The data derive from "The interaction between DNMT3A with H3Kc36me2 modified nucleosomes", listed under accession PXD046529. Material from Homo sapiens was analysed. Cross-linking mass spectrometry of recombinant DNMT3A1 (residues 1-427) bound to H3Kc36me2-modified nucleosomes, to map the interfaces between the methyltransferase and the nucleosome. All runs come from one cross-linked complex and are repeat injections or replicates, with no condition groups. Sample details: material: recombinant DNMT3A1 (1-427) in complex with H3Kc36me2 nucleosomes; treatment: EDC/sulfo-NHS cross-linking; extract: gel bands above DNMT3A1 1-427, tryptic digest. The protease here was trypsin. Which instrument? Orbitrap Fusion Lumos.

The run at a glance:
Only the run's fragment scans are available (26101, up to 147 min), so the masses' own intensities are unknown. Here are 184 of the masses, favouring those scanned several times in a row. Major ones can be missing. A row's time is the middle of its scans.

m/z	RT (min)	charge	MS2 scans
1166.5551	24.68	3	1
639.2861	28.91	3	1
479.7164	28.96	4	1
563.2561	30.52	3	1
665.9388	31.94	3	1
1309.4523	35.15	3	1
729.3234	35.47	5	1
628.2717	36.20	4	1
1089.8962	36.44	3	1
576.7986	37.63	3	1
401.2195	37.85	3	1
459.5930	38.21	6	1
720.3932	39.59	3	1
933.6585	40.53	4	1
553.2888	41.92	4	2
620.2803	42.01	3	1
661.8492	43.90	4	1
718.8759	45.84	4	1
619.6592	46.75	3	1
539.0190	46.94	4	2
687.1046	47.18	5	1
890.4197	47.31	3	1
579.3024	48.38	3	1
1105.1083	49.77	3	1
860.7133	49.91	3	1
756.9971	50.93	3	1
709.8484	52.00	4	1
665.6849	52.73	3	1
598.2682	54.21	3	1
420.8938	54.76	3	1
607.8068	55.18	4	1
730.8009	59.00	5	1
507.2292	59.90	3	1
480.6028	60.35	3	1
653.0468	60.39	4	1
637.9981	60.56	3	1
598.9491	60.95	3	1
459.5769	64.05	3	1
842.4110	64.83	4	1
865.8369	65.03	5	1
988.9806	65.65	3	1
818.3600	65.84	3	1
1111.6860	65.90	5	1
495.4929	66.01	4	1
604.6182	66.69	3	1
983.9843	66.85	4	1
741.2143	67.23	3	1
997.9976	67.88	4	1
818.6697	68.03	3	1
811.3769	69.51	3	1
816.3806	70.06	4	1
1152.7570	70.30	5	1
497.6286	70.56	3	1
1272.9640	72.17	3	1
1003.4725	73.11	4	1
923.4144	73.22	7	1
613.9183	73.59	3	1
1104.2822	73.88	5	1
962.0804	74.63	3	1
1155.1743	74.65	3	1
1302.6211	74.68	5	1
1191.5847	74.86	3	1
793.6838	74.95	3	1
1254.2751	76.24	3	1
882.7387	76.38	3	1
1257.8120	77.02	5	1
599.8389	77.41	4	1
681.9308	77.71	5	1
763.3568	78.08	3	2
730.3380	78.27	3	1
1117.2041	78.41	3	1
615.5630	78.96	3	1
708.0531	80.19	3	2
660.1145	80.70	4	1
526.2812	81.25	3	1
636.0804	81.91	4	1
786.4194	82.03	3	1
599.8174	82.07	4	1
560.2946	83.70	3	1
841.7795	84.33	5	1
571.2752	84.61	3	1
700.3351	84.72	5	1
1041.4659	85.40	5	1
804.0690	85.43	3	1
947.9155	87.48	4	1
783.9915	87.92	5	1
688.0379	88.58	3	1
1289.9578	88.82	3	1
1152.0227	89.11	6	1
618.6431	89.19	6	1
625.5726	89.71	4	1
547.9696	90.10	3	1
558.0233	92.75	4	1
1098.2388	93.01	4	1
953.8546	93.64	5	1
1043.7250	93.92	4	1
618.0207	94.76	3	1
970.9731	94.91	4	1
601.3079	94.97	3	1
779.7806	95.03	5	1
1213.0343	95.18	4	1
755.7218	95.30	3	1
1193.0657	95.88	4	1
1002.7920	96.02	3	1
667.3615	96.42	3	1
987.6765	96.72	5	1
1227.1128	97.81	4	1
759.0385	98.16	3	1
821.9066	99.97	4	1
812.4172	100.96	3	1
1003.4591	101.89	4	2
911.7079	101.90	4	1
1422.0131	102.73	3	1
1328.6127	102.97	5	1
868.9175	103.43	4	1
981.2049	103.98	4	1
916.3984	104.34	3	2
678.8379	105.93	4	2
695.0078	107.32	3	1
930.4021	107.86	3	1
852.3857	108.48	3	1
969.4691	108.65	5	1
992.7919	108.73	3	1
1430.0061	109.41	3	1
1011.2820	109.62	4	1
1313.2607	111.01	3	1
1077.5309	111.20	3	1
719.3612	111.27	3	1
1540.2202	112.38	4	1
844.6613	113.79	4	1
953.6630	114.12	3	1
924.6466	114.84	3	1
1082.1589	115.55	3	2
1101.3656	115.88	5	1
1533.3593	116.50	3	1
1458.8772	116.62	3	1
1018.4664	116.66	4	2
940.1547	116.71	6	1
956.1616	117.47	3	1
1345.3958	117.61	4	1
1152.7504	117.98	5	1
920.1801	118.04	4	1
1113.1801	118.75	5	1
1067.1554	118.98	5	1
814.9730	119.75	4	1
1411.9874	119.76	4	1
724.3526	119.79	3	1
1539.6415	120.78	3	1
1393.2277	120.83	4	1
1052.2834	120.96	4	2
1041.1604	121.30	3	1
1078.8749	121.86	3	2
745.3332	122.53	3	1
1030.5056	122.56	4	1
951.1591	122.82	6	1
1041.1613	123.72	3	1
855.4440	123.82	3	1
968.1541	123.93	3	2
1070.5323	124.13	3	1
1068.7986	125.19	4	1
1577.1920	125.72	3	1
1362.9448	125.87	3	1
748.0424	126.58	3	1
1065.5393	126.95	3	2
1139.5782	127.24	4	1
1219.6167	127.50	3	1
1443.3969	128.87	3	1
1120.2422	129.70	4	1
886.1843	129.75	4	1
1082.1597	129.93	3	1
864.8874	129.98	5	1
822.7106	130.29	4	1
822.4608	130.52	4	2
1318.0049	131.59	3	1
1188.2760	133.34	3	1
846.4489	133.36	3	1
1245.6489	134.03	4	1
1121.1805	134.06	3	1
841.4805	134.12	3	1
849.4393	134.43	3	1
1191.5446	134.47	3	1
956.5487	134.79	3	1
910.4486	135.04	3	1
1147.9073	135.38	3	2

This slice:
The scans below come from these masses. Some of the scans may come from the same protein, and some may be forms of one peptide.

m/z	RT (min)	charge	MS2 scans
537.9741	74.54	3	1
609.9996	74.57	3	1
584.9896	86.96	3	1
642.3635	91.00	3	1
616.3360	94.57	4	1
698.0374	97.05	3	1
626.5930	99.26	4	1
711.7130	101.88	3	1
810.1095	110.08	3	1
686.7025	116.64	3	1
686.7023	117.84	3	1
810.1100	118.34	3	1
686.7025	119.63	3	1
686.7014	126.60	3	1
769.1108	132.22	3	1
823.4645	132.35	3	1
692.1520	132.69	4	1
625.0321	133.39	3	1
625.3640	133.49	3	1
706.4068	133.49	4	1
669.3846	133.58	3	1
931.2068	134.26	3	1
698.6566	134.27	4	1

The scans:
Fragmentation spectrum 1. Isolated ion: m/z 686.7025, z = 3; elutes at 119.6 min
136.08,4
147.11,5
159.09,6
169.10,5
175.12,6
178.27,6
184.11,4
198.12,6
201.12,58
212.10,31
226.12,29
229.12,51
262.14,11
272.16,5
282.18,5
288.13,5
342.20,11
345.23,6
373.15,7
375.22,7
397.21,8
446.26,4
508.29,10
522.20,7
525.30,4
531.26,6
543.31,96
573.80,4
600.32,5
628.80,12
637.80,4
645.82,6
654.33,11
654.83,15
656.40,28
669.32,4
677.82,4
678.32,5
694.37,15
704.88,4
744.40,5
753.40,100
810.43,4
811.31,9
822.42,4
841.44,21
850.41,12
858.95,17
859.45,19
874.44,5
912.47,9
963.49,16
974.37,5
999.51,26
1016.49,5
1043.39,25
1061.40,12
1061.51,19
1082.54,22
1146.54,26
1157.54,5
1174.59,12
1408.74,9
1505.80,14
Assignments: 147.11 -> y1, 159.09 -> imm(W), 169.10 -> int. PA, 184.11 -> int. PN-CO, 201.12 -> a2, 212.10 -> int. PN, 229.12 -> b2, 262.14 -> y2, 272.16 -> y5(2+), 282.18 -> int. IPA, 288.13 -> int. TW, 342.20 -> b3, 375.22 -> y3, 397.21 -> int. PALD, 446.26 -> y4, 525.30 -> y5-H2O, 543.31 -> y5, 656.40 -> y6, 704.88 -> y12(2+), 744.40 -> y13-H2O(2+), 753.40 -> y13(2+), 810.43 -> y14(2+), 858.95 -> y15(2+), 859.45 -> y15(2+)+i, 1082.54 -> y9, 1408.74 -> y12, 1505.80 -> y13
Possible identities:
  DLLPNPPKTWEE[-18.0106]IPALDK - 0.45
  DLLPNPPKTWE[-18.0106]EIPALDK - 0.40
From: Maltose/maltodextrin-binding periplasmic protein (malE, P0AEX9, Escherichia coli)

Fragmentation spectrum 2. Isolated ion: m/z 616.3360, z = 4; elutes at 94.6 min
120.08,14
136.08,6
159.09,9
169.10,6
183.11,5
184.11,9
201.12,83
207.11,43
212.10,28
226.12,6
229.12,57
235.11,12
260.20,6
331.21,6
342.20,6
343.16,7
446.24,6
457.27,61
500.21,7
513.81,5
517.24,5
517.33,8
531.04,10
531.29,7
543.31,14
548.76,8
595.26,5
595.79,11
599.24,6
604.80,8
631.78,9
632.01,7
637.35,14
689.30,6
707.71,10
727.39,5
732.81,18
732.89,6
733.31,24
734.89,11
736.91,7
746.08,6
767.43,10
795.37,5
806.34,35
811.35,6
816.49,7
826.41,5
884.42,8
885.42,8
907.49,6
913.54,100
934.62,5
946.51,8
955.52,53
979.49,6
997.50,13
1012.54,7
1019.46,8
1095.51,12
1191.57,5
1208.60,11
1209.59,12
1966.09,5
Assignments: 159.09 -> imm(W), 169.10 -> int. PA, 184.11 -> int. PN-CO, 201.12 -> a2, 212.10 -> int. PN, 229.12 -> b2, 260.20 -> y2, 342.20 -> b3, 457.27 -> y8(2+), 513.81 -> y9(2+), 517.33 -> y4, 531.04 -> y18(4+), 531.29 -> y18(4+)+i, 637.35 -> y16(3+), 707.71 -> y18(3+), 734.89 -> y12-H2O(2+), 816.49 -> y7, 913.54 -> y8, 946.51 -> y16-H2O(2+), 955.52 -> y16(2+), 1012.54 -> y17(2+)
Possible identities:
  DLLPNPPKTW[+15.9949]EEIPALDKELK - 0.25
  DLLPNP[+15.9949]PKTWEEIPALDKELK - 0.05
  DLLPNPP[+15.9949]KTWEEIPALDKELK - 0.05
From: Maltose/maltodextrin-binding periplasmic protein (malE, P0AEX9, Escherichia coli), if the peptide is right

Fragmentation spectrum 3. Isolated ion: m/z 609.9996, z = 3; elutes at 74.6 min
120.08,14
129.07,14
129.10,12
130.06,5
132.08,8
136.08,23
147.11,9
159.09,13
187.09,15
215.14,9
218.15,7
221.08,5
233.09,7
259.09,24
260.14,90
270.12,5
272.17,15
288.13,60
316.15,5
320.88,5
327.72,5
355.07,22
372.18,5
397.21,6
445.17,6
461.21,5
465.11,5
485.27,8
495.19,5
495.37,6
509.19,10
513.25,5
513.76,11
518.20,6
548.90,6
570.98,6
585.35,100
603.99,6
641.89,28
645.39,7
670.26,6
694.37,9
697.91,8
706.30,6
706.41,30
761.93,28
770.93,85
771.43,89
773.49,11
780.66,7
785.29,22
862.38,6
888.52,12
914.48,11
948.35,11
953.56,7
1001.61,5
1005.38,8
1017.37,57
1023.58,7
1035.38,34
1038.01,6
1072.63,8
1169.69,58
Assignments: 129.10 -> y1-H2O, 147.11 -> y1, 159.09 -> imm(W), 218.15 -> y2, 259.09 -> int. EE, 260.14 -> a2, 270.12 -> b2-H2O, 288.13 -> b2, 372.18 -> int. EEI, 397.21 -> int. PALD, 445.17 -> int. WEE, 585.35 -> y10(2+), 603.99 -> parent-H2O(3+), 641.89 -> y11(2+), 645.39 -> y5, 706.41 -> y12(2+), 761.93 -> y13-H2O(2+), 770.93 -> y13(2+), 771.43 -> y13(2+)+i, 773.49 -> y6, 888.52 -> y7, 1001.61 -> y8, 1072.63 -> y9, 1169.69 -> y10
Possible identities:
  TWEEIPALDKELK[+57.0215]AK - 0.55
  TWEEIPALDKE[+57.0215]LKAK - 0.20
From: Maltose/maltodextrin-binding periplasmic protein (malE, P0AEX9, Escherichia coli), if the peptide is right

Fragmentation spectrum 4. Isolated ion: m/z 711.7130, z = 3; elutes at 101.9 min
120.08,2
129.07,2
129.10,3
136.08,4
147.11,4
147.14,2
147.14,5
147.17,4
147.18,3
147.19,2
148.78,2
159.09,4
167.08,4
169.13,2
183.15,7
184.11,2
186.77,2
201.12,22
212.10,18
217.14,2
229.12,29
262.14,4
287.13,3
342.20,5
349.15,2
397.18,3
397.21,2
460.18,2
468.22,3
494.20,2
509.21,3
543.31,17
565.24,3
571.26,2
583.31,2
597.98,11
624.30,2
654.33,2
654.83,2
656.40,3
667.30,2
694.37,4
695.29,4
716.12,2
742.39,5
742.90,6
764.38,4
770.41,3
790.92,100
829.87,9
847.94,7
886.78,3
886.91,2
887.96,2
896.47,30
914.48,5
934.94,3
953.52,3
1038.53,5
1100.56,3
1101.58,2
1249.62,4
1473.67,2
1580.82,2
Assignments: 129.10 -> y1-H2O, 147.11 -> y1, 159.09 -> imm(W), 184.11 -> int. PN-CO, 201.12 -> a2, 212.10 -> int. PN, 229.12 -> b2, 262.14 -> y2, 342.20 -> b3, 397.21 -> int. PALD, 543.31 -> y5, 597.98 -> y15(3+), 656.40 -> y6, 742.39 -> y12(2+), 742.90 -> y12(2+)+i, 790.92 -> y13(2+), 847.94 -> y14(2+), 887.96 -> y15-NH3(2+), 896.47 -> y15(2+), 914.48 -> y8, 1100.56 -> y9, 1580.82 -> y13
Possible identities:
  DLLPNPPK[+57.0215]TWEEIPALDK - 0.70
From: Maltose/maltodextrin-binding periplasmic protein (malE, P0AEX9, Escherichia coli), if the peptide is right

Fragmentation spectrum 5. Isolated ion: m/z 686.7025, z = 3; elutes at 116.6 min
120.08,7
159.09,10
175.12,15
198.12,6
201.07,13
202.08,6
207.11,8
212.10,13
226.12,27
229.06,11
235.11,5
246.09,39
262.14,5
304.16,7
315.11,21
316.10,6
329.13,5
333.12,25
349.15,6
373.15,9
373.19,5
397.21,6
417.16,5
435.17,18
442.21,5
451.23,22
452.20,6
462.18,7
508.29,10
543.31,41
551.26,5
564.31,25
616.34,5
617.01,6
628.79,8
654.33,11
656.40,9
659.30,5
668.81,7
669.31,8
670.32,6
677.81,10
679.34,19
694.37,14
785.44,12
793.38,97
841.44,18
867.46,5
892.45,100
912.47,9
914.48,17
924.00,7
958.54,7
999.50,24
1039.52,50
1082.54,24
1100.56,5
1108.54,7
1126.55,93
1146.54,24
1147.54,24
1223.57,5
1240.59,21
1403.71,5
Assignments: 159.09 -> imm(W), 262.14 -> y2, 543.31 -> y5, 656.40 -> y6, 785.44 -> y7, 914.48 -> y8, 958.54 -> b9, 1082.54 -> y9-H2O, 1100.56 -> y9
Possible identities:
  D[-18.0106]LLPNPPKTWEEIPALDK - 0.20
  DLLPNPPKT[-18.0106]WEEIPALDK - 0.15
From: Maltose/maltodextrin-binding periplasmic protein (malE, P0AEX9, Escherichia coli), if the peptide is right

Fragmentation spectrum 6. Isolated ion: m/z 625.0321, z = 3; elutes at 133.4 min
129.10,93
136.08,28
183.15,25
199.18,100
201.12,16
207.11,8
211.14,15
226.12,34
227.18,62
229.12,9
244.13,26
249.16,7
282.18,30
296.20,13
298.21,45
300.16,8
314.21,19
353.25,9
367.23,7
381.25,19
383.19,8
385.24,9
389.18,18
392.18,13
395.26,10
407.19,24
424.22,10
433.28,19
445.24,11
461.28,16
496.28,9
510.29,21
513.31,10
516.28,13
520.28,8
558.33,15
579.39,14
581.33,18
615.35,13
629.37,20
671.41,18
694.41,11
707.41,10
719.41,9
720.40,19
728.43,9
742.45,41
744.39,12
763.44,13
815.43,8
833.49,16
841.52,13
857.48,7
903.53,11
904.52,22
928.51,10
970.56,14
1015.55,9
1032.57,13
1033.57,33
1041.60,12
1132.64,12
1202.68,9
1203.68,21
Assignments: 129.10 -> y1-H2O, 136.08 -> imm(Y), 183.15 -> int. PI-CO, 199.18 -> a2, 201.12 -> int. VE-CO, 211.14 -> int. PI, 227.18 -> b2, 229.12 -> int. VE, 244.13 -> y2-NH3, 282.18 -> int. PIA, 296.20 -> int. LS[-18.0106]L, 298.21 -> b3, 300.16 -> int. AVE, 367.23 -> int. ALS[-18.0106]L, 381.25 -> int. PIAV, 383.19 -> int. EALS[-18.0106], 407.19 -> y3-NH3, 424.22 -> y3, 433.28 -> a4, 445.24 -> int. IAYP, 461.28 -> b4, 510.29 -> int. PIAVE, 520.28 -> y4-NH3, 558.33 -> b5, 581.33 -> int. PIAVEA, 671.41 -> b6, 719.41 -> y6, 742.45 -> b7, 841.52 -> b8, 903.53 -> y8, 970.56 -> b9, 1015.55 -> y9-NH3, 1032.57 -> y9, 1041.60 -> b10, 1202.68 -> y11
Possible identities:
  LIAYPIAVEALS[-18.0106]LIYNK - 0.85
From: Maltose/maltodextrin-binding periplasmic protein (malE, P0AEX9, Escherichia coli)

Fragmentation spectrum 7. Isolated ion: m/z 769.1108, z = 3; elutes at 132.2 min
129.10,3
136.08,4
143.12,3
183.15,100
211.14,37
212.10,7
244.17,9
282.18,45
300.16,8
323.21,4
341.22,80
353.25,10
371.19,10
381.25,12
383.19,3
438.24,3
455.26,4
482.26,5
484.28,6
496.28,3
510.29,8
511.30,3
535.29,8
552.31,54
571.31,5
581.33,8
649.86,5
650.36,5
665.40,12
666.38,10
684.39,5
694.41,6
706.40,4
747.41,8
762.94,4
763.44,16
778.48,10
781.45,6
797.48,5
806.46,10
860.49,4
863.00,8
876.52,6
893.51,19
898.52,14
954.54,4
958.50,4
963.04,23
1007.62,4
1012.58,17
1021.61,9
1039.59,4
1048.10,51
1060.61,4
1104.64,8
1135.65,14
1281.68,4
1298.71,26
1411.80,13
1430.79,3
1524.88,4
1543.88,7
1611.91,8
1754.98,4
Assignments: 129.10 -> y1-H2O, 136.08 -> imm(Y), 183.15 -> a2, 211.14 -> b2, 212.10 -> int. PN, 244.17 -> y2, 282.18 -> b3, 300.16 -> int. AVE, 323.21 -> y3-H2O, 341.22 -> y3, 353.25 -> a4, 371.19 -> int. AVEA, 381.25 -> b4, 438.24 -> y4-NH3, 455.26 -> y4, 510.29 -> b5, 511.30 -> y9(2+), 535.29 -> y5-NH3, 552.31 -> y5, 581.33 -> b6, 649.86 -> y11(2+), 650.36 -> y11(2+)+i, 665.40 -> y6, 694.41 -> b7, 706.40 -> y12(2+), 762.94 -> y13(2+), 763.44 -> parent-NH3(3+), 778.48 -> y7, 781.45 -> b8, 806.46 -> y14(2+), 863.00 -> y15(2+), 876.52 -> b9-H2O, 893.51 -> y8, 898.52 -> y16(2+), 954.54 -> y17-NH3(2+), 963.04 -> y17(2+), 1007.62 -> b10, 1012.58 -> y18(2+), 1021.61 -> y9, 1039.59 -> y19-NH3(2+), 1048.10 -> y19(2+), 1104.64 -> y20(2+), 1135.65 -> y10, 1281.68 -> y11-NH3, 1298.71 -> y11, 1411.80 -> y12, 1524.88 -> y13, 1611.91 -> y14
Possible identities:
  PIAVEALSLIYNKDLLPNPPK - 0.99
From: Maltose/maltodextrin-binding periplasmic protein (malE, P0AEX9, Escherichia coli)

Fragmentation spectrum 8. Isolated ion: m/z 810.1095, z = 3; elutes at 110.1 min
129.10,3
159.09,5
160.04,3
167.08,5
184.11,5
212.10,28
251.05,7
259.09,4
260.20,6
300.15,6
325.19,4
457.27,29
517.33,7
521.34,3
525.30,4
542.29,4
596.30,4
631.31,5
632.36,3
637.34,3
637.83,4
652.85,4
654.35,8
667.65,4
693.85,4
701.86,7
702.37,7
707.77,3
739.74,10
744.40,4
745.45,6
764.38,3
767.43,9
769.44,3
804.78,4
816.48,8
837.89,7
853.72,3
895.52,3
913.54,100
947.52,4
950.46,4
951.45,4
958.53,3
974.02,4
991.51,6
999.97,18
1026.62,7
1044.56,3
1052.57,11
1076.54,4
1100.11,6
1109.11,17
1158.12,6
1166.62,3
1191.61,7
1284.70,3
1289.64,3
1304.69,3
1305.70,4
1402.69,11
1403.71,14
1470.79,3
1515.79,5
Assignments: 129.10 -> y1-H2O, 159.09 -> imm(W), 184.11 -> int. PN-CO, 212.10 -> int. PN, 259.09 -> int. EE, 260.20 -> y2, 300.15 -> int. ALD, 325.19 -> int. LPN, 457.27 -> y8(2+), 517.33 -> y4, 525.30 -> int. PALDK, 632.36 -> y5, 637.34 -> b11(2+), 637.83 -> b11(2+)+i, 654.35 -> int. PALDKE, 701.86 -> b12(2+), 745.45 -> y6, 816.48 -> y7, 895.52 -> y8-H2O, 913.54 -> y8, 947.52 -> y16(2+), 958.53 -> b9, 1026.62 -> y9, 1044.56 -> y18-NH3(2+), 1076.54 -> b19-NH3(2+), 1284.70 -> y11, 1402.69 -> b12, 1403.71 -> b12+i, 1470.79 -> y12, 1515.79 -> b13
Possible identities:
  D[-18.0106]LLPNPPKTWEEIPALDKELK - 0.80
From: Maltose/maltodextrin-binding periplasmic protein (malE, P0AEX9, Escherichia coli), if the peptide is right

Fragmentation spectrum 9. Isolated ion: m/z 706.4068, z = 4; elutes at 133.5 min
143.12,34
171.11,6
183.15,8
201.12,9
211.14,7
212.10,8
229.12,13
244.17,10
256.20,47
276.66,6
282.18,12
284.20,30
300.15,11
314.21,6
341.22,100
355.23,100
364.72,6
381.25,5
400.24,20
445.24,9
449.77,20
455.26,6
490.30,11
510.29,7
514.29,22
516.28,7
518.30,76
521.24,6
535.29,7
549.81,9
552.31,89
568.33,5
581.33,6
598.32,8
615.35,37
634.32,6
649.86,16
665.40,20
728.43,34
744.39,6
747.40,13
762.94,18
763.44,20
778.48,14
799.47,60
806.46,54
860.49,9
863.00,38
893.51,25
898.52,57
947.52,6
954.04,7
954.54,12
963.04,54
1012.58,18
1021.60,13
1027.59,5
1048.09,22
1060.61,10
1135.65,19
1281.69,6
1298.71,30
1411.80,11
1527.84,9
Compared with scan 7, the neutral mass is about 517.29 Da heavier. Recurring here: that scan's y10, y11(2+), y13(2+), y14(2+), y15(2+), y17(2+), y18(2+) and y19(2+). Shifted by that mass: that scan's b2 to 728.43 (b6 here), b3 to 799.47 (b7 here), b5 to 1027.59 (b9 here).
Assignments: 143.12 -> a1, 171.11 -> b1, 183.15 -> int. PI-CO, 201.12 -> int. LS, 211.14 -> int. PI, 212.10 -> int. PN, 229.12 -> int. VE, 244.17 -> y2, 256.20 -> a2, 276.66 -> y5(2+), 282.18 -> int. PIA, 284.20 -> b2, 300.15 -> int. AVE, 314.21 -> int. LSL, 341.22 -> y3, 355.23 -> b3, 381.25 -> int. PIAV, 445.24 -> int. IAYP, 455.26 -> y4, 490.30 -> a4, 510.29 -> int. PIAVE, 518.30 -> b4, 521.24 -> int. YNKD, 535.29 -> y5-NH3, 552.31 -> y5, 568.33 -> y10(2+), 581.33 -> int. PIAVEA, 615.35 -> b5, 649.86 -> y11(2+), 665.40 -> y6, 728.43 -> b6, 762.94 -> y13(2+), 763.44 -> y13(2+)+i, 778.48 -> y7, 799.47 -> b7, 806.46 -> y14(2+), 863.00 -> y15(2+), 893.51 -> y8, 954.04 -> y17-H2O(2+), 954.54 -> y17-NH3(2+), 963.04 -> y17(2+), 1012.58 -> y18(2+), 1021.60 -> y9, 1027.59 -> b9, 1048.09 -> y19(2+), 1135.65 -> y10, 1281.69 -> y11-NH3, 1411.80 -> parent(2+)
Possible identities:
  [+57.0215]-LIAYPIAVEALSLIYNKDLLPNPPK - 0.65
From: Maltose/maltodextrin-binding periplasmic protein (malE, P0AEX9, Escherichia coli), if the peptide is right

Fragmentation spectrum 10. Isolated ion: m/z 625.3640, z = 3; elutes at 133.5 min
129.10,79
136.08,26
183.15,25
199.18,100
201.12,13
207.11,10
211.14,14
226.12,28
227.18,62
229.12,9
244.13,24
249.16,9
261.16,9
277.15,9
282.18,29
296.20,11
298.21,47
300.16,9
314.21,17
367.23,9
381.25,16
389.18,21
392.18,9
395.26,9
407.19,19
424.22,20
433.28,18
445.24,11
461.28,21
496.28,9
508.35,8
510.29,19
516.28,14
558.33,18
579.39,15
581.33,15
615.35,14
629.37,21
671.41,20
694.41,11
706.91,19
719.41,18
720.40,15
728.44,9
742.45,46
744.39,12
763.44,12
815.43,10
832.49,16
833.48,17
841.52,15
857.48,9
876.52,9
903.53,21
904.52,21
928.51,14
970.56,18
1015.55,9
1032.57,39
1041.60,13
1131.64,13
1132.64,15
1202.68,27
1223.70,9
Assignments: none made
Possible identities: unknown

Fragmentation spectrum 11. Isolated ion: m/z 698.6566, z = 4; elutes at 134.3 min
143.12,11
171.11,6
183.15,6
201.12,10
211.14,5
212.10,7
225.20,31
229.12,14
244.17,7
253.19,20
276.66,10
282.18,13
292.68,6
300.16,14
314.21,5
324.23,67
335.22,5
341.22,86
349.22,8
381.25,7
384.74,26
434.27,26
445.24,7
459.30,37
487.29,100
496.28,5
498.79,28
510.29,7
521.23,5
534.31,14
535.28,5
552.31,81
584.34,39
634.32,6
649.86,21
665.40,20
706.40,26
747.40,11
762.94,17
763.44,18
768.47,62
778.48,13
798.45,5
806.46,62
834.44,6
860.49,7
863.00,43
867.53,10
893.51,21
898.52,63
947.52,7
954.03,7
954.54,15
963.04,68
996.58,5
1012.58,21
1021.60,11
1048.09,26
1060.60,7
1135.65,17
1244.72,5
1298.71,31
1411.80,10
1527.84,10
Compared with scan 7, this peptide measures about 486.29 Da heavier. Shared peaks include scan 7's y12(2+), y13(2+), y14(2+), y15(2+), y16(2+), y17(2+), y18(2+) and y19(2+). Moved by the same mass: scan 7's b3 to 768.47 (b7 here), b4 to 867.53 (b8 here), b5 to 996.58 (b9 here).
Assignments: 171.11 -> y3(2+), 183.15 -> int. PI-CO, 201.12 -> int. LS, 211.14 -> int. PI, 212.10 -> int. PN, 225.20 -> a2, 229.12 -> int. VE, 244.17 -> y2, 253.19 -> b2, 276.66 -> y5(2+), 282.18 -> int. PIA, 300.16 -> int. AVE, 314.21 -> int. LSL, 324.23 -> b3, 341.22 -> y3, 381.25 -> int. PIAV, 445.24 -> int. IAYP, 459.30 -> a4, 487.29 -> b4, 510.29 -> int. PIAVE, 521.23 -> int. YNKD, 552.31 -> y5, 584.34 -> b5, 649.86 -> y11(2+), 665.40 -> y6, 706.40 -> y12(2+), 762.94 -> y13(2+), 763.44 -> y13(2+)+i, 768.47 -> b7, 778.48 -> y7, 806.46 -> y14(2+), 863.00 -> y15(2+), 867.53 -> b8, 893.51 -> y8, 898.52 -> y16(2+), 954.03 -> y17-H2O(2+), 954.54 -> y17-NH3(2+), 963.04 -> y17(2+), 996.58 -> b9, 1012.58 -> y18(2+), 1021.60 -> y9, 1048.09 -> y19(2+), 1135.65 -> y10, 1298.71 -> y11, 1411.80 -> y12
Possible identities:
  [+26.0157]-LIAYPIAVEALSLIYNKDLLPNPPK - 0.80
From: Maltose/maltodextrin-binding periplasmic protein (malE, P0AEX9, Escherichia coli), if the peptide is right

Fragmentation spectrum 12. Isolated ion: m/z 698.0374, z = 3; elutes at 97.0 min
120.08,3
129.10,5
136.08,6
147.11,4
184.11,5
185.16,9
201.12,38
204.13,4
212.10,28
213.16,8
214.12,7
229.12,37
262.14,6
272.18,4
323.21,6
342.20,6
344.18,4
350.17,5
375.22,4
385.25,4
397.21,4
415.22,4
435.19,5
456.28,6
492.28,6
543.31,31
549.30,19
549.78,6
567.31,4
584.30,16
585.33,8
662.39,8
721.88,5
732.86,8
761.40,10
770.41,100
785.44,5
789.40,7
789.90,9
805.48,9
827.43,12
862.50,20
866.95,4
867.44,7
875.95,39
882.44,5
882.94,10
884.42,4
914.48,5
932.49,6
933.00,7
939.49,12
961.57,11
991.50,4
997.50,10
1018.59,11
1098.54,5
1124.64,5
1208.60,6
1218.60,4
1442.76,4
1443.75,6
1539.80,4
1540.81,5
Assignments: 129.10 -> y1-H2O, 147.11 -> y1, 184.11 -> int. PN-CO, 201.12 -> a2, 212.10 -> int. PN, 229.12 -> b2, 262.14 -> y2, 323.21 -> int. PPK, 342.20 -> b3, 375.22 -> y3, 397.21 -> int. PALD, 543.31 -> y5, 549.78 -> y9-H2O(2+), 584.30 -> y15(3+), 721.88 -> y12(2+), 761.40 -> y13-H2O(2+), 770.41 -> y13(2+), 785.44 -> y7, 827.43 -> y14(2+), 866.95 -> y15-H2O(2+), 867.44 -> y15-NH3(2+), 875.95 -> y15(2+), 914.48 -> y8, 932.49 -> y16(2+), 1098.54 -> y9-H2O, 1442.76 -> y12, 1443.75 -> y12+i, 1539.80 -> y13, 1540.81 -> y13+i
Possible identities:
  DLLPNPPKTW[+15.9949]EEIPALDK - 0.65
  DLLPNPP[+15.9949]KTWEEIPALDK - 0.10
From: Maltose/maltodextrin-binding periplasmic protein (malE, P0AEX9, Escherichia coli), if the peptide is right

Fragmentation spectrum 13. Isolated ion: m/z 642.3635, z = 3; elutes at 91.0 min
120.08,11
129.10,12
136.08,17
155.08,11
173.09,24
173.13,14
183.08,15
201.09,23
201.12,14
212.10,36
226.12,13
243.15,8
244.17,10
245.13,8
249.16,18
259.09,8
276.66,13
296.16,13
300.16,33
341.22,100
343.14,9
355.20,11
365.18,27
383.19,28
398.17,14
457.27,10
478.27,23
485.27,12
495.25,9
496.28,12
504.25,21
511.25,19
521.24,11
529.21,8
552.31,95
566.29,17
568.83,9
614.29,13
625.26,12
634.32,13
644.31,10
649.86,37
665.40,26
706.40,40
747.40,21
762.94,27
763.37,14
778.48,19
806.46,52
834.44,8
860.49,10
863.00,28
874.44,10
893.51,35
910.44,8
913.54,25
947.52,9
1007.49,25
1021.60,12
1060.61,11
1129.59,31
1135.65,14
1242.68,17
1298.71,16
Against scan 7, this peptide measures about 380.24 Da lighter. Recurring here: scan 7's y9, y10, y11, y11(2+), y12(2+), y13(2+), y14(2+) and y15(2+). Moved by the same mass: that scan's b6 to 201.09 (b2 here).
Assignments: 129.10 -> y1-H2O, 136.08 -> imm(Y), 173.09 -> a2, 173.13 -> int. LS-CO, 183.08 -> b2-H2O, 201.09 -> b2, 201.12 -> int. LS, 212.10 -> int. PN, 243.15 -> int. NK, 244.17 -> y2, 276.66 -> y5(2+), 296.16 -> b3-H2O, 341.22 -> y3, 383.19 -> b4-H2O, 496.28 -> b5-H2O, 521.24 -> int. YNKD, 552.31 -> y5, 649.86 -> y11(2+), 665.40 -> y6, 706.40 -> y12(2+), 762.94 -> y13(2+), 778.48 -> y7, 806.46 -> y14(2+), 863.00 -> y15(2+), 893.51 -> y8, 1021.60 -> y9, 1129.59 -> b10-H2O, 1135.65 -> y10, 1242.68 -> b11-H2O, 1298.71 -> y11
Possible identities:
  EALSLIYNKDLLPNPPK - 0.99
From: Maltose/maltodextrin-binding periplasmic protein (malE, P0AEX9, Escherichia coli)

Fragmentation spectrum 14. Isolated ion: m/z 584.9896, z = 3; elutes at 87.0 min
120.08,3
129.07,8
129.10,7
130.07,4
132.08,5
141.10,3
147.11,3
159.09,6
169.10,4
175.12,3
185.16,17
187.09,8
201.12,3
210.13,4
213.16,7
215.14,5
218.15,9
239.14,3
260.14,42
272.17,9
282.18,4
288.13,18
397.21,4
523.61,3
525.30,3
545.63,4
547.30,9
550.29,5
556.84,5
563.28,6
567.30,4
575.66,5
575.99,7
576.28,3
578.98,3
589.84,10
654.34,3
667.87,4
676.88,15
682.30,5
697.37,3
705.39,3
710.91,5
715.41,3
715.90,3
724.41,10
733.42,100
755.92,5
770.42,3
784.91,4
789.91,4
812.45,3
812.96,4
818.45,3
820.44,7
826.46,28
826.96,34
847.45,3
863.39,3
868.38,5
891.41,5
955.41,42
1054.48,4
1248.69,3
Assignments: 129.10 -> y1-H2O, 141.10 -> int. PA-CO, 147.11 -> y1, 159.09 -> imm(W), 169.10 -> int. PA, 201.12 -> y2-NH3, 218.15 -> y2, 260.14 -> a2, 282.18 -> int. IPA, 288.13 -> b2, 397.21 -> int. PALD, 525.30 -> int. PALDK, 556.84 -> y10(2+), 578.98 -> parent-H2O(3+), 654.34 -> int. PALDKE, 724.41 -> y13-H2O(2+), 733.42 -> y13(2+), 826.46 -> y14(2+), 826.96 -> y14(2+)+i
Possible identities:
  TWEE[-18.0106]IPALDKELKAK - 0.20
  TWE[-18.0106]EIPALDKELKAK - 0.20
From: Maltose/maltodextrin-binding periplasmic protein (malE, P0AEX9, Escherichia coli), if the peptide is right

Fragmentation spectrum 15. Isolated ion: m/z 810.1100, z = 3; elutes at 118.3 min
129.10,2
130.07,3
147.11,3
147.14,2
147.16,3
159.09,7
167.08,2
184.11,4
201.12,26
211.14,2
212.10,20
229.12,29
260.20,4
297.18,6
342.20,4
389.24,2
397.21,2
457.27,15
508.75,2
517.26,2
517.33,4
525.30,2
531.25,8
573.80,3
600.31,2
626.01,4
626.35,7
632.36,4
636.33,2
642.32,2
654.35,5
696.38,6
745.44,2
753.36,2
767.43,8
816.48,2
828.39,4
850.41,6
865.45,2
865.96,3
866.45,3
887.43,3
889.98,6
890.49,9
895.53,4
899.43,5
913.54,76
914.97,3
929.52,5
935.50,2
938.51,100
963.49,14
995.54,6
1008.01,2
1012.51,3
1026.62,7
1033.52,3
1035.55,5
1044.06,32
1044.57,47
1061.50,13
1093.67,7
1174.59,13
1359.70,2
Assignments: 129.10 -> y1-H2O, 147.11 -> y1, 159.09 -> imm(W), 184.11 -> int. PN-CO, 201.12 -> a2, 211.14 -> int. LP, 212.10 -> int. PN, 229.12 -> b2, 260.20 -> y2, 342.20 -> b3, 389.24 -> y3, 397.21 -> int. PALD, 457.27 -> y8(2+), 517.33 -> y4, 525.30 -> int. PALDK, 632.36 -> y5, 654.35 -> int. PALDKE, 696.38 -> y18(3+), 745.44 -> y6, 816.48 -> y7, 889.98 -> y15(2+), 890.49 -> y15(2+)+i, 895.53 -> y8-H2O, 913.54 -> y8, 938.51 -> y16(2+), 995.54 -> y17(2+), 1026.62 -> y9, 1035.55 -> y18-NH3(2+), 1044.06 -> y18(2+), 1044.57 -> y18(2+)+i
Possible identities:
  DLLPNPPKTWE[-18.0106]EIPALDKELK - 0.30
  DLLPNPPKTWEE[-18.0106]IPALDKELK - 0.30
  DLLPNPPKT[-18.0106]WEEIPALDKELK - 0.20
From: Maltose/maltodextrin-binding periplasmic protein (malE, P0AEX9, Escherichia coli)

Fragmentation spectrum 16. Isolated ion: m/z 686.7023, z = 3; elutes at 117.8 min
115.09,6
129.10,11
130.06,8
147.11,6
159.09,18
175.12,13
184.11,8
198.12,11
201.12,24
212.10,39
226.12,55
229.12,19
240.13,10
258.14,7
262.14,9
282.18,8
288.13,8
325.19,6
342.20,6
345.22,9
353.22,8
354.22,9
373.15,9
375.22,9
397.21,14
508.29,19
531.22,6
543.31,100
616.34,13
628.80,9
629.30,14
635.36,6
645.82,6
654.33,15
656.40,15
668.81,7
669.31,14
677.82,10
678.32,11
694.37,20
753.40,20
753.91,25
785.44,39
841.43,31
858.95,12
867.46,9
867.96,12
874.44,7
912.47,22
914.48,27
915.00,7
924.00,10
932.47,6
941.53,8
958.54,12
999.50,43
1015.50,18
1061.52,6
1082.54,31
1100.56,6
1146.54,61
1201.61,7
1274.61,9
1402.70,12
Assignments: 129.10 -> y1-H2O, 147.11 -> y1, 159.09 -> imm(W), 201.12 -> a2, 229.12 -> b2, 262.14 -> y2, 282.18 -> int. IPA, 325.19 -> int. LPN, 342.20 -> b3, 375.22 -> y3, 397.21 -> int. PALD, 543.31 -> y5, 656.40 -> y6, 753.40 -> y13(2+), 753.91 -> y13(2+)+i, 785.44 -> y7, 858.95 -> y15(2+), 914.48 -> y8, 958.54 -> b9, 1082.54 -> y9-H2O, 1100.56 -> y9, 1402.70 -> b12
Possible identities:
  DLLPNPPKT[-18.0106]WEEIPALDK - 0.40
From: Maltose/maltodextrin-binding periplasmic protein (malE, P0AEX9, Escherichia coli), if the peptide is right

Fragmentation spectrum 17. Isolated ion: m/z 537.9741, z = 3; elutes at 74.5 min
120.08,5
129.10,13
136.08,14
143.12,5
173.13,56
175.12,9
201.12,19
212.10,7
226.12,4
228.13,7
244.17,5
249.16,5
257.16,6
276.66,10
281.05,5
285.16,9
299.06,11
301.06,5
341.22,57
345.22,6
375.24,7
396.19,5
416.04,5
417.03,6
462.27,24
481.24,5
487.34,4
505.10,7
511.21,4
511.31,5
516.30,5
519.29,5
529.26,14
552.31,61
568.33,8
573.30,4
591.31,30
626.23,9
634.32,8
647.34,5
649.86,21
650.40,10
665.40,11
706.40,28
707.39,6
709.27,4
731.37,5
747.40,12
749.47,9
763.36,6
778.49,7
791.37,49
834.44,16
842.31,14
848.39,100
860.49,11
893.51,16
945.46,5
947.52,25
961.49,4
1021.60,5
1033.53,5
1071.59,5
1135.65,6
Compared with scan 13, this peptide measures about 313.17 Da lighter. The peaks in common include that scan's y5(2+), y6, y7, y8, y9, y10, y11(2+) and y12(2+).
Assignments: 129.10 -> y1-H2O, 136.08 -> imm(Y), 173.13 -> a2, 201.12 -> b2, 212.10 -> int. PN, 228.13 -> y4(2+), 244.17 -> y2, 276.66 -> y5(2+), 341.22 -> y3, 511.31 -> y9(2+), 519.29 -> int. IYNK, 552.31 -> y5, 568.33 -> y10(2+), 573.30 -> b5-H2O, 591.31 -> b5, 649.86 -> y11(2+), 665.40 -> y6, 706.40 -> y12(2+), 778.49 -> y7, 834.44 -> b7, 893.51 -> y8, 947.52 -> b8, 1021.60 -> y9, 1135.65 -> y10
Possible identities:
  SLIYNKDLLPNPPK - 0.99
From: Maltose/maltodextrin-binding periplasmic protein (malE, P0AEX9, Escherichia coli)

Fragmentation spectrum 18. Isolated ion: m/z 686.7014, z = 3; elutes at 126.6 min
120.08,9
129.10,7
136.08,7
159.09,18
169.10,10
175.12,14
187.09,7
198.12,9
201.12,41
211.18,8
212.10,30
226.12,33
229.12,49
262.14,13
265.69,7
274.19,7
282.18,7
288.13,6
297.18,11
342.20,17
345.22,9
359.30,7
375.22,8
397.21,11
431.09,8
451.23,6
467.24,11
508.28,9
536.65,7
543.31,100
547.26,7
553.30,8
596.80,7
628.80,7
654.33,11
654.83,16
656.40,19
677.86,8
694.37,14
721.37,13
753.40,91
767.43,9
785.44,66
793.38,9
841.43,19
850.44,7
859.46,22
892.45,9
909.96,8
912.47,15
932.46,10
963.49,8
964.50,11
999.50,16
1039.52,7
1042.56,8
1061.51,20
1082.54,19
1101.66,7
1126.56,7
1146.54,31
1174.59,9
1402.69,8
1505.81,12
Assignments: 129.10 -> y1-H2O, 159.09 -> imm(W), 169.10 -> int. PA, 201.12 -> a2, 212.10 -> int. PN, 229.12 -> b2, 262.14 -> y2, 282.18 -> int. IPA, 288.13 -> int. TW, 342.20 -> b3, 375.22 -> y3, 397.21 -> int. PALD, 543.31 -> y5, 553.30 -> b5, 656.40 -> y6, 721.37 -> int. PPKTWE[-18.0106], 753.40 -> y13(2+), 767.43 -> y7-H2O, 785.44 -> y7, 850.44 -> y15-NH3(2+), 1082.54 -> y9, 1402.69 -> b12, 1505.81 -> y13
Possible identities:
  DLLPNPPKTWE[-18.0106]EIPALDK - 0.75
  DLLPNPPKTWEE[-18.0106]IPALDK - 0.05
  DLLPNPPKT[-18.0106]WEEIPALDK - 0.05
From: Maltose/maltodextrin-binding periplasmic protein (malE, P0AEX9, Escherichia coli)

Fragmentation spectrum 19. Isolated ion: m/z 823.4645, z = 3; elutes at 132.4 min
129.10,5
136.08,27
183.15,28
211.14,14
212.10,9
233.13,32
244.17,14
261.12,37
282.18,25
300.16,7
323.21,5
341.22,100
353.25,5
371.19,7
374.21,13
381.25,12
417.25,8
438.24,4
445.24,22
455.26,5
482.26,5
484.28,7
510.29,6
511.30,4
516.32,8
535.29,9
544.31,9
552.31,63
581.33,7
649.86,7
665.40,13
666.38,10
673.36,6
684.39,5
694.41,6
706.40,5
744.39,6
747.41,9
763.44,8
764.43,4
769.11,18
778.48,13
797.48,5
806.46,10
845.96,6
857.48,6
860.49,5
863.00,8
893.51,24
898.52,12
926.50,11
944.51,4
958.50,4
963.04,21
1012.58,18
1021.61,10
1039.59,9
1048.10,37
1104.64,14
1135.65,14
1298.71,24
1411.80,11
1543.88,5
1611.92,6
Relative to scan 7, the neutral mass is about 163.06 Da heavier. Shared peaks include that scan's y14, y14(2+), y15(2+), y16(2+), y17(2+), y18(2+), y19(2+) and y20(2+). Moved by the same mass: scan 7's b2 to 374.21 (b3 here), b3 to 445.24 (b4 here), b4 to 544.31 (b5 here), b5 to 673.36 (b6 here), b6 to 744.39 (b7 here).
Assignments: 129.10 -> y1-H2O, 136.08 -> imm(Y), 183.15 -> int. PI-CO, 211.14 -> int. PI, 212.10 -> int. PN, 233.13 -> a2, 244.17 -> y2, 261.12 -> b2, 282.18 -> int. PIA, 300.16 -> int. AVE, 323.21 -> y3-H2O, 341.22 -> y3, 371.19 -> int. AVEA, 374.21 -> b3, 381.25 -> int. PIAV, 417.25 -> a4, 438.24 -> y4-NH3, 445.24 -> b4, 455.26 -> y4, 510.29 -> int. PIAVE, 511.30 -> y9(2+), 516.32 -> a5, 535.29 -> y5-NH3, 544.31 -> b5, 552.31 -> y5, 581.33 -> int. PIAVEA, 649.86 -> y11(2+), 665.40 -> y6, 673.36 -> b6, 706.40 -> y12(2+), 744.39 -> b7, 769.11 -> y21(3+), 778.48 -> y7, 806.46 -> y14(2+), 845.96 -> b15(2+), 857.48 -> b8, 863.00 -> y15(2+), 893.51 -> y8, 898.52 -> y16(2+), 926.50 -> b9-H2O, 944.51 -> b9, 963.04 -> y17(2+), 1012.58 -> y18(2+), 1021.61 -> y9, 1039.59 -> b10-H2O, 1048.10 -> y19(2+), 1104.64 -> y20(2+), 1135.65 -> y10, 1298.71 -> y11, 1411.80 -> y12, 1611.92 -> y14
Possible identities:
  YPIAVEALSLIYNKDLLPNPPK - 0.99
From: Maltose/maltodextrin-binding periplasmic protein (malE, P0AEX9, Escherichia coli)

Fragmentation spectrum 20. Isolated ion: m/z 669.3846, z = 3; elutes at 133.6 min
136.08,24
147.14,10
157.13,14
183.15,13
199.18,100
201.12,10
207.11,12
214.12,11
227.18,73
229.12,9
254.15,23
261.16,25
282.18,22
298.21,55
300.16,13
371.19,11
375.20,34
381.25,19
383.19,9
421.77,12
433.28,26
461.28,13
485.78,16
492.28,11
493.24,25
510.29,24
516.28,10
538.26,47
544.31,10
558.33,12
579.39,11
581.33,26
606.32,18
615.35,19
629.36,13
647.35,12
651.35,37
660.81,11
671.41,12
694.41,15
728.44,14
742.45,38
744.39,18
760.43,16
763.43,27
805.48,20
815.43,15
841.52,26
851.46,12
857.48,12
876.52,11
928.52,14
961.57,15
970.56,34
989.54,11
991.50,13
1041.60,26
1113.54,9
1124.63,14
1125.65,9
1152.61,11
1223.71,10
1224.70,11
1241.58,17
Against scan 6, this peptide measures about 133.06 Da heavier. The peaks in common include that scan's b3, b4, b5, b6, b7, b8, b9 and b10.
Assignments: 136.08 -> imm(Y), 199.18 -> a2, 227.18 -> b2, 282.18 -> int. PIA, 298.21 -> b3, 300.16 -> int. AVE, 371.19 -> int. AVEA, 381.25 -> int. PIAV, 433.28 -> a4, 461.28 -> b4, 510.29 -> int. PIAVE, 558.33 -> b5, 581.33 -> int. PIAVEA, 671.41 -> b6, 742.45 -> b7, 841.52 -> b8, 970.56 -> b9, 1041.60 -> b10
Possible identities:
  LIAYPIAVEALSLIYNKD - 0.90
From: Maltose/maltodextrin-binding periplasmic protein (malE, P0AEX9, Escherichia coli)

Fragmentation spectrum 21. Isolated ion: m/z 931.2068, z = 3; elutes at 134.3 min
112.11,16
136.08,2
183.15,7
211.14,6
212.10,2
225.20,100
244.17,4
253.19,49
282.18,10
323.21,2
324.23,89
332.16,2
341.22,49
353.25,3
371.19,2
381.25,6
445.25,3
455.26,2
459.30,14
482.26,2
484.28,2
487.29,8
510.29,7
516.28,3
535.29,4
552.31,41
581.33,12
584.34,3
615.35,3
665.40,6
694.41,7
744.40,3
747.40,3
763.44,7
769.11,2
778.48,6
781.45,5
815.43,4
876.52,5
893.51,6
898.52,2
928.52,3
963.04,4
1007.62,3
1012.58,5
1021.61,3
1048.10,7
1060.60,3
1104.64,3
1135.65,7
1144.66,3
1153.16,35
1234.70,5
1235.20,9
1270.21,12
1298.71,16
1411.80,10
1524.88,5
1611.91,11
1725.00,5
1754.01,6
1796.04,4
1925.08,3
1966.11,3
Compared with scan 19, this peptide measures about 323.23 Da heavier. Recurring here: that scan's y11, y12, y14, y16(2+), y17(2+), y18(2+), y19(2+) and y20(2+). Shifted by that mass: that scan's b2 to 584.34 (b5 here).
Assignments: 112.11 -> a1, 136.08 -> imm(Y), 183.15 -> int. PI-CO, 211.14 -> int. PI, 212.10 -> int. PN, 225.20 -> a2, 244.17 -> y2, 253.19 -> b2, 282.18 -> int. PIA, 323.21 -> y3-H2O, 324.23 -> b3, 332.16 -> int. AYP, 341.22 -> y3, 371.19 -> int. AVEA, 381.25 -> int. PIAV, 445.25 -> int. IAYP, 455.26 -> y4, 459.30 -> a4, 487.29 -> b4, 510.29 -> int. PIAVE, 535.29 -> y5-NH3, 552.31 -> y5, 581.33 -> int. PIAVEA, 584.34 -> b5, 665.40 -> y6, 778.48 -> y7, 893.51 -> y8, 898.52 -> y16(2+), 963.04 -> y17(2+), 1012.58 -> y18(2+), 1021.61 -> y9, 1048.10 -> y19(2+), 1104.64 -> y20(2+), 1135.65 -> y10, 1144.66 -> y21-NH3(2+), 1153.16 -> y21(2+), 1234.70 -> y22(2+), 1235.20 -> y22(2+)+i, 1270.21 -> y23(2+), 1298.71 -> y11, 1411.80 -> y12, 1524.88 -> y13, 1611.91 -> y14, 1725.00 -> y15, 1796.04 -> y16, 1925.08 -> y17
Possible identities:
  [+26.0157]-LIAYPIAVEALSLIYNKDLLPNPPK - 0.80
From: Maltose/maltodextrin-binding periplasmic protein (malE, P0AEX9, Escherichia coli), if the peptide is right

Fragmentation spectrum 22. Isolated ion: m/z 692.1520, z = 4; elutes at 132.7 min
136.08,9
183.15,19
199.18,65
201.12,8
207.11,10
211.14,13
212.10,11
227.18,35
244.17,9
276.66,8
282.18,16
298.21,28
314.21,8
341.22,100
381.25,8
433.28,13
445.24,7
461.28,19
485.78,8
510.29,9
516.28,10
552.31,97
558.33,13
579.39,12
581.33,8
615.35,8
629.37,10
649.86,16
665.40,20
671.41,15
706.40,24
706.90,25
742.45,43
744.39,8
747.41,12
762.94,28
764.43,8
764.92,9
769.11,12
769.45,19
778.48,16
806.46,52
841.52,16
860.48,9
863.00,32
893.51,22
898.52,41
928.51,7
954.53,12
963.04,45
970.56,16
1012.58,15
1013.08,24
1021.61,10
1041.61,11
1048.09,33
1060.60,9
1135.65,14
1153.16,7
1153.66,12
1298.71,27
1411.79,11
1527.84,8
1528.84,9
Against scan 19, the neutral mass is about 297.21 Da heavier. Recurring here: that scan's y12(2+), y14(2+), y15(2+), y16(2+), y17(2+), y18(2+), y19(2+) and y21(3+). Shifted by that mass: scan 19's b2 to 558.33 (b5 here), b3 to 671.41 (b6 here), b4 to 742.45 (b7 here), b5 to 841.52 (b8 here), b6 to 970.56 (b9 here).
Assignments: 136.08 -> imm(Y), 183.15 -> int. PI-CO, 199.18 -> a2, 201.12 -> int. LS, 211.14 -> int. PI, 212.10 -> int. PN, 227.18 -> b2, 244.17 -> y2, 276.66 -> y5(2+), 282.18 -> int. PIA, 298.21 -> b3, 314.21 -> int. LSL, 341.22 -> y3, 381.25 -> int. PIAV, 433.28 -> a4, 445.24 -> int. IAYP, 461.28 -> b4, 510.29 -> int. PIAVE, 552.31 -> y5, 558.33 -> b5, 581.33 -> int. PIAVEA, 649.86 -> y11(2+), 665.40 -> y6, 671.41 -> b6, 706.40 -> y12(2+), 706.90 -> y12(2+)+i, 742.45 -> b7, 762.94 -> y13(2+), 769.11 -> y21(3+), 769.45 -> y21(3+)+i, 778.48 -> y7, 806.46 -> y14(2+), 841.52 -> b8, 863.00 -> y15(2+), 893.51 -> y8, 898.52 -> y16(2+), 954.53 -> y17-NH3(2+), 963.04 -> y17(2+), 970.56 -> b9, 1012.58 -> y18(2+), 1013.08 -> y18(2+)+i, 1021.61 -> y9, 1041.61 -> b10, 1048.09 -> y19(2+), 1135.65 -> y10, 1153.16 -> y21(2+), 1153.66 -> y21(2+)+i, 1298.71 -> y11, 1411.79 -> y12
Possible identities:
  LIAYPIAVEALSLIYNKDLLPNPPK - 0.99
From: Maltose/maltodextrin-binding periplasmic protein (malE, P0AEX9, Escherichia coli)

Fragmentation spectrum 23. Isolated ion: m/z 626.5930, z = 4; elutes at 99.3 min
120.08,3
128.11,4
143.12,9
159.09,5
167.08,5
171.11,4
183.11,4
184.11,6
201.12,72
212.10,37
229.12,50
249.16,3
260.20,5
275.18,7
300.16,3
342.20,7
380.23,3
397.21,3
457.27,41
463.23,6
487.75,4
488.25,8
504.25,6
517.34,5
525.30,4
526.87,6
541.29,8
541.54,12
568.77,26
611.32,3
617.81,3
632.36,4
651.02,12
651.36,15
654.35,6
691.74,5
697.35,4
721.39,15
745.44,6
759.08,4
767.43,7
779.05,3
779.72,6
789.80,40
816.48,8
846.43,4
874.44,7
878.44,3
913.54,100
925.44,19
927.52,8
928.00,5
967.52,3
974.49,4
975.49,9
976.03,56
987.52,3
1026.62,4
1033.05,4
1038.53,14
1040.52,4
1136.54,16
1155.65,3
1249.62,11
Assignments: 159.09 -> imm(W), 184.11 -> int. PN-CO, 201.12 -> a2, 212.10 -> int. PN, 229.12 -> b2, 260.20 -> y2, 300.16 -> int. ALD, 342.20 -> b3, 380.23 -> int. PPK[+57.0215], 397.21 -> int. PALD, 457.27 -> y8(2+), 517.34 -> y4, 525.30 -> int. PALDK, 541.29 -> y18(4+), 541.54 -> y18(4+)+i, 632.36 -> y5, 651.02 -> y16(3+), 651.36 -> y16(3+)+i, 654.35 -> int. PALDKE, 721.39 -> y18(3+), 745.44 -> y6, 759.08 -> y19(3+), 816.48 -> y7, 913.54 -> y8, 967.52 -> y16-NH3(2+), 976.03 -> y16(2+), 1026.62 -> y9, 1033.05 -> y17(2+), 1155.65 -> y10
Possible identities:
  DLLPNPPK[+57.0215]TWEEIPALDKELK - 0.50
  DLLPNPPKTWE[+57.0215]EIPALDKELK - 0.15
From: Maltose/maltodextrin-binding periplasmic protein (malE, P0AEX9, Escherichia coli), if the peptide is right

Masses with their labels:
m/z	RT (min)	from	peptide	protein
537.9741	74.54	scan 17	SLIYNKDLLPNPPK	malE
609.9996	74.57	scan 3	TWEEIPALDKELK[+57.0215]AK (uncertain)	malE, if the peptide is right
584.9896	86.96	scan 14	TWEE[-18.0106]IPALDKELKAK (only a guess)	malE, if the peptide is right
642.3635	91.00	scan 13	EALSLIYNKDLLPNPPK	malE
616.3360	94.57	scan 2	DLLPNPPKTW[+15.9949]EEIPALDKELK (only a guess)	malE, if the peptide is right
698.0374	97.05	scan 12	DLLPNPPKTW[+15.9949]EEIPALDK (uncertain)	malE, if the peptide is right
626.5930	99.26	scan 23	DLLPNPPK[+57.0215]TWEEIPALDKELK (only a guess)	malE, if the peptide is right
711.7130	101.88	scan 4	DLLPNPPK[+57.0215]TWEEIPALDK (uncertain)	malE, if the peptide is right
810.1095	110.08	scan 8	D[-18.0106]LLPNPPKTWEEIPALDKELK (uncertain)	malE, if the peptide is right
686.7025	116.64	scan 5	D[-18.0106]LLPNPPKTWEEIPALDK (only a guess)	malE, if the peptide is right
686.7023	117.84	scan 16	DLLPNPPKT[-18.0106]WEEIPALDK (only a guess)	malE, if the peptide is right
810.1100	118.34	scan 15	DLLPNPPKTWE[-18.0106]EIPALDKELK (site uncertain)	malE
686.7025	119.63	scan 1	DLLPNPPKTWEE[-18.0106]IPALDK (site uncertain)	malE
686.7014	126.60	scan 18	DLLPNPPKTWE[-18.0106]EIPALDK (site uncertain)	malE
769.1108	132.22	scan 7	PIAVEALSLIYNKDLLPNPPK	malE
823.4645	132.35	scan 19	YPIAVEALSLIYNKDLLPNPPK	malE
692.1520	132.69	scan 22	LIAYPIAVEALSLIYNKDLLPNPPK	malE
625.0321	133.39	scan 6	LIAYPIAVEALS[-18.0106]LIYNK	malE
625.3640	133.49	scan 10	unlabelled	-
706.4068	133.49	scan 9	[+57.0215]-LIAYPIAVEALSLIYNKDLLPNPPK (uncertain)	malE, if the peptide is right
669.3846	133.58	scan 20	LIAYPIAVEALSLIYNKD	malE
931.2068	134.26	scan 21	[+26.0157]-LIAYPIAVEALSLIYNKDLLPNPPK (uncertain)	malE, if the peptide is right
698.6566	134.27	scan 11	[+26.0157]-LIAYPIAVEALSLIYNKDLLPNPPK (uncertain)	malE, if the peptide is right

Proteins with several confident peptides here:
- Scans 1, 6, 7, 13, 15, 17, 18, 19, 20 and 22: 9 peptides of Maltose/maltodextrin-binding periplasmic protein (malE, P0AEX9, Escherichia coli). These scans cover residues 129-166 of its 396 residues. Scans 2, 3, 4, 5, 8, 9, 11, 12, 14, 16, 21 and 23 may belong here too.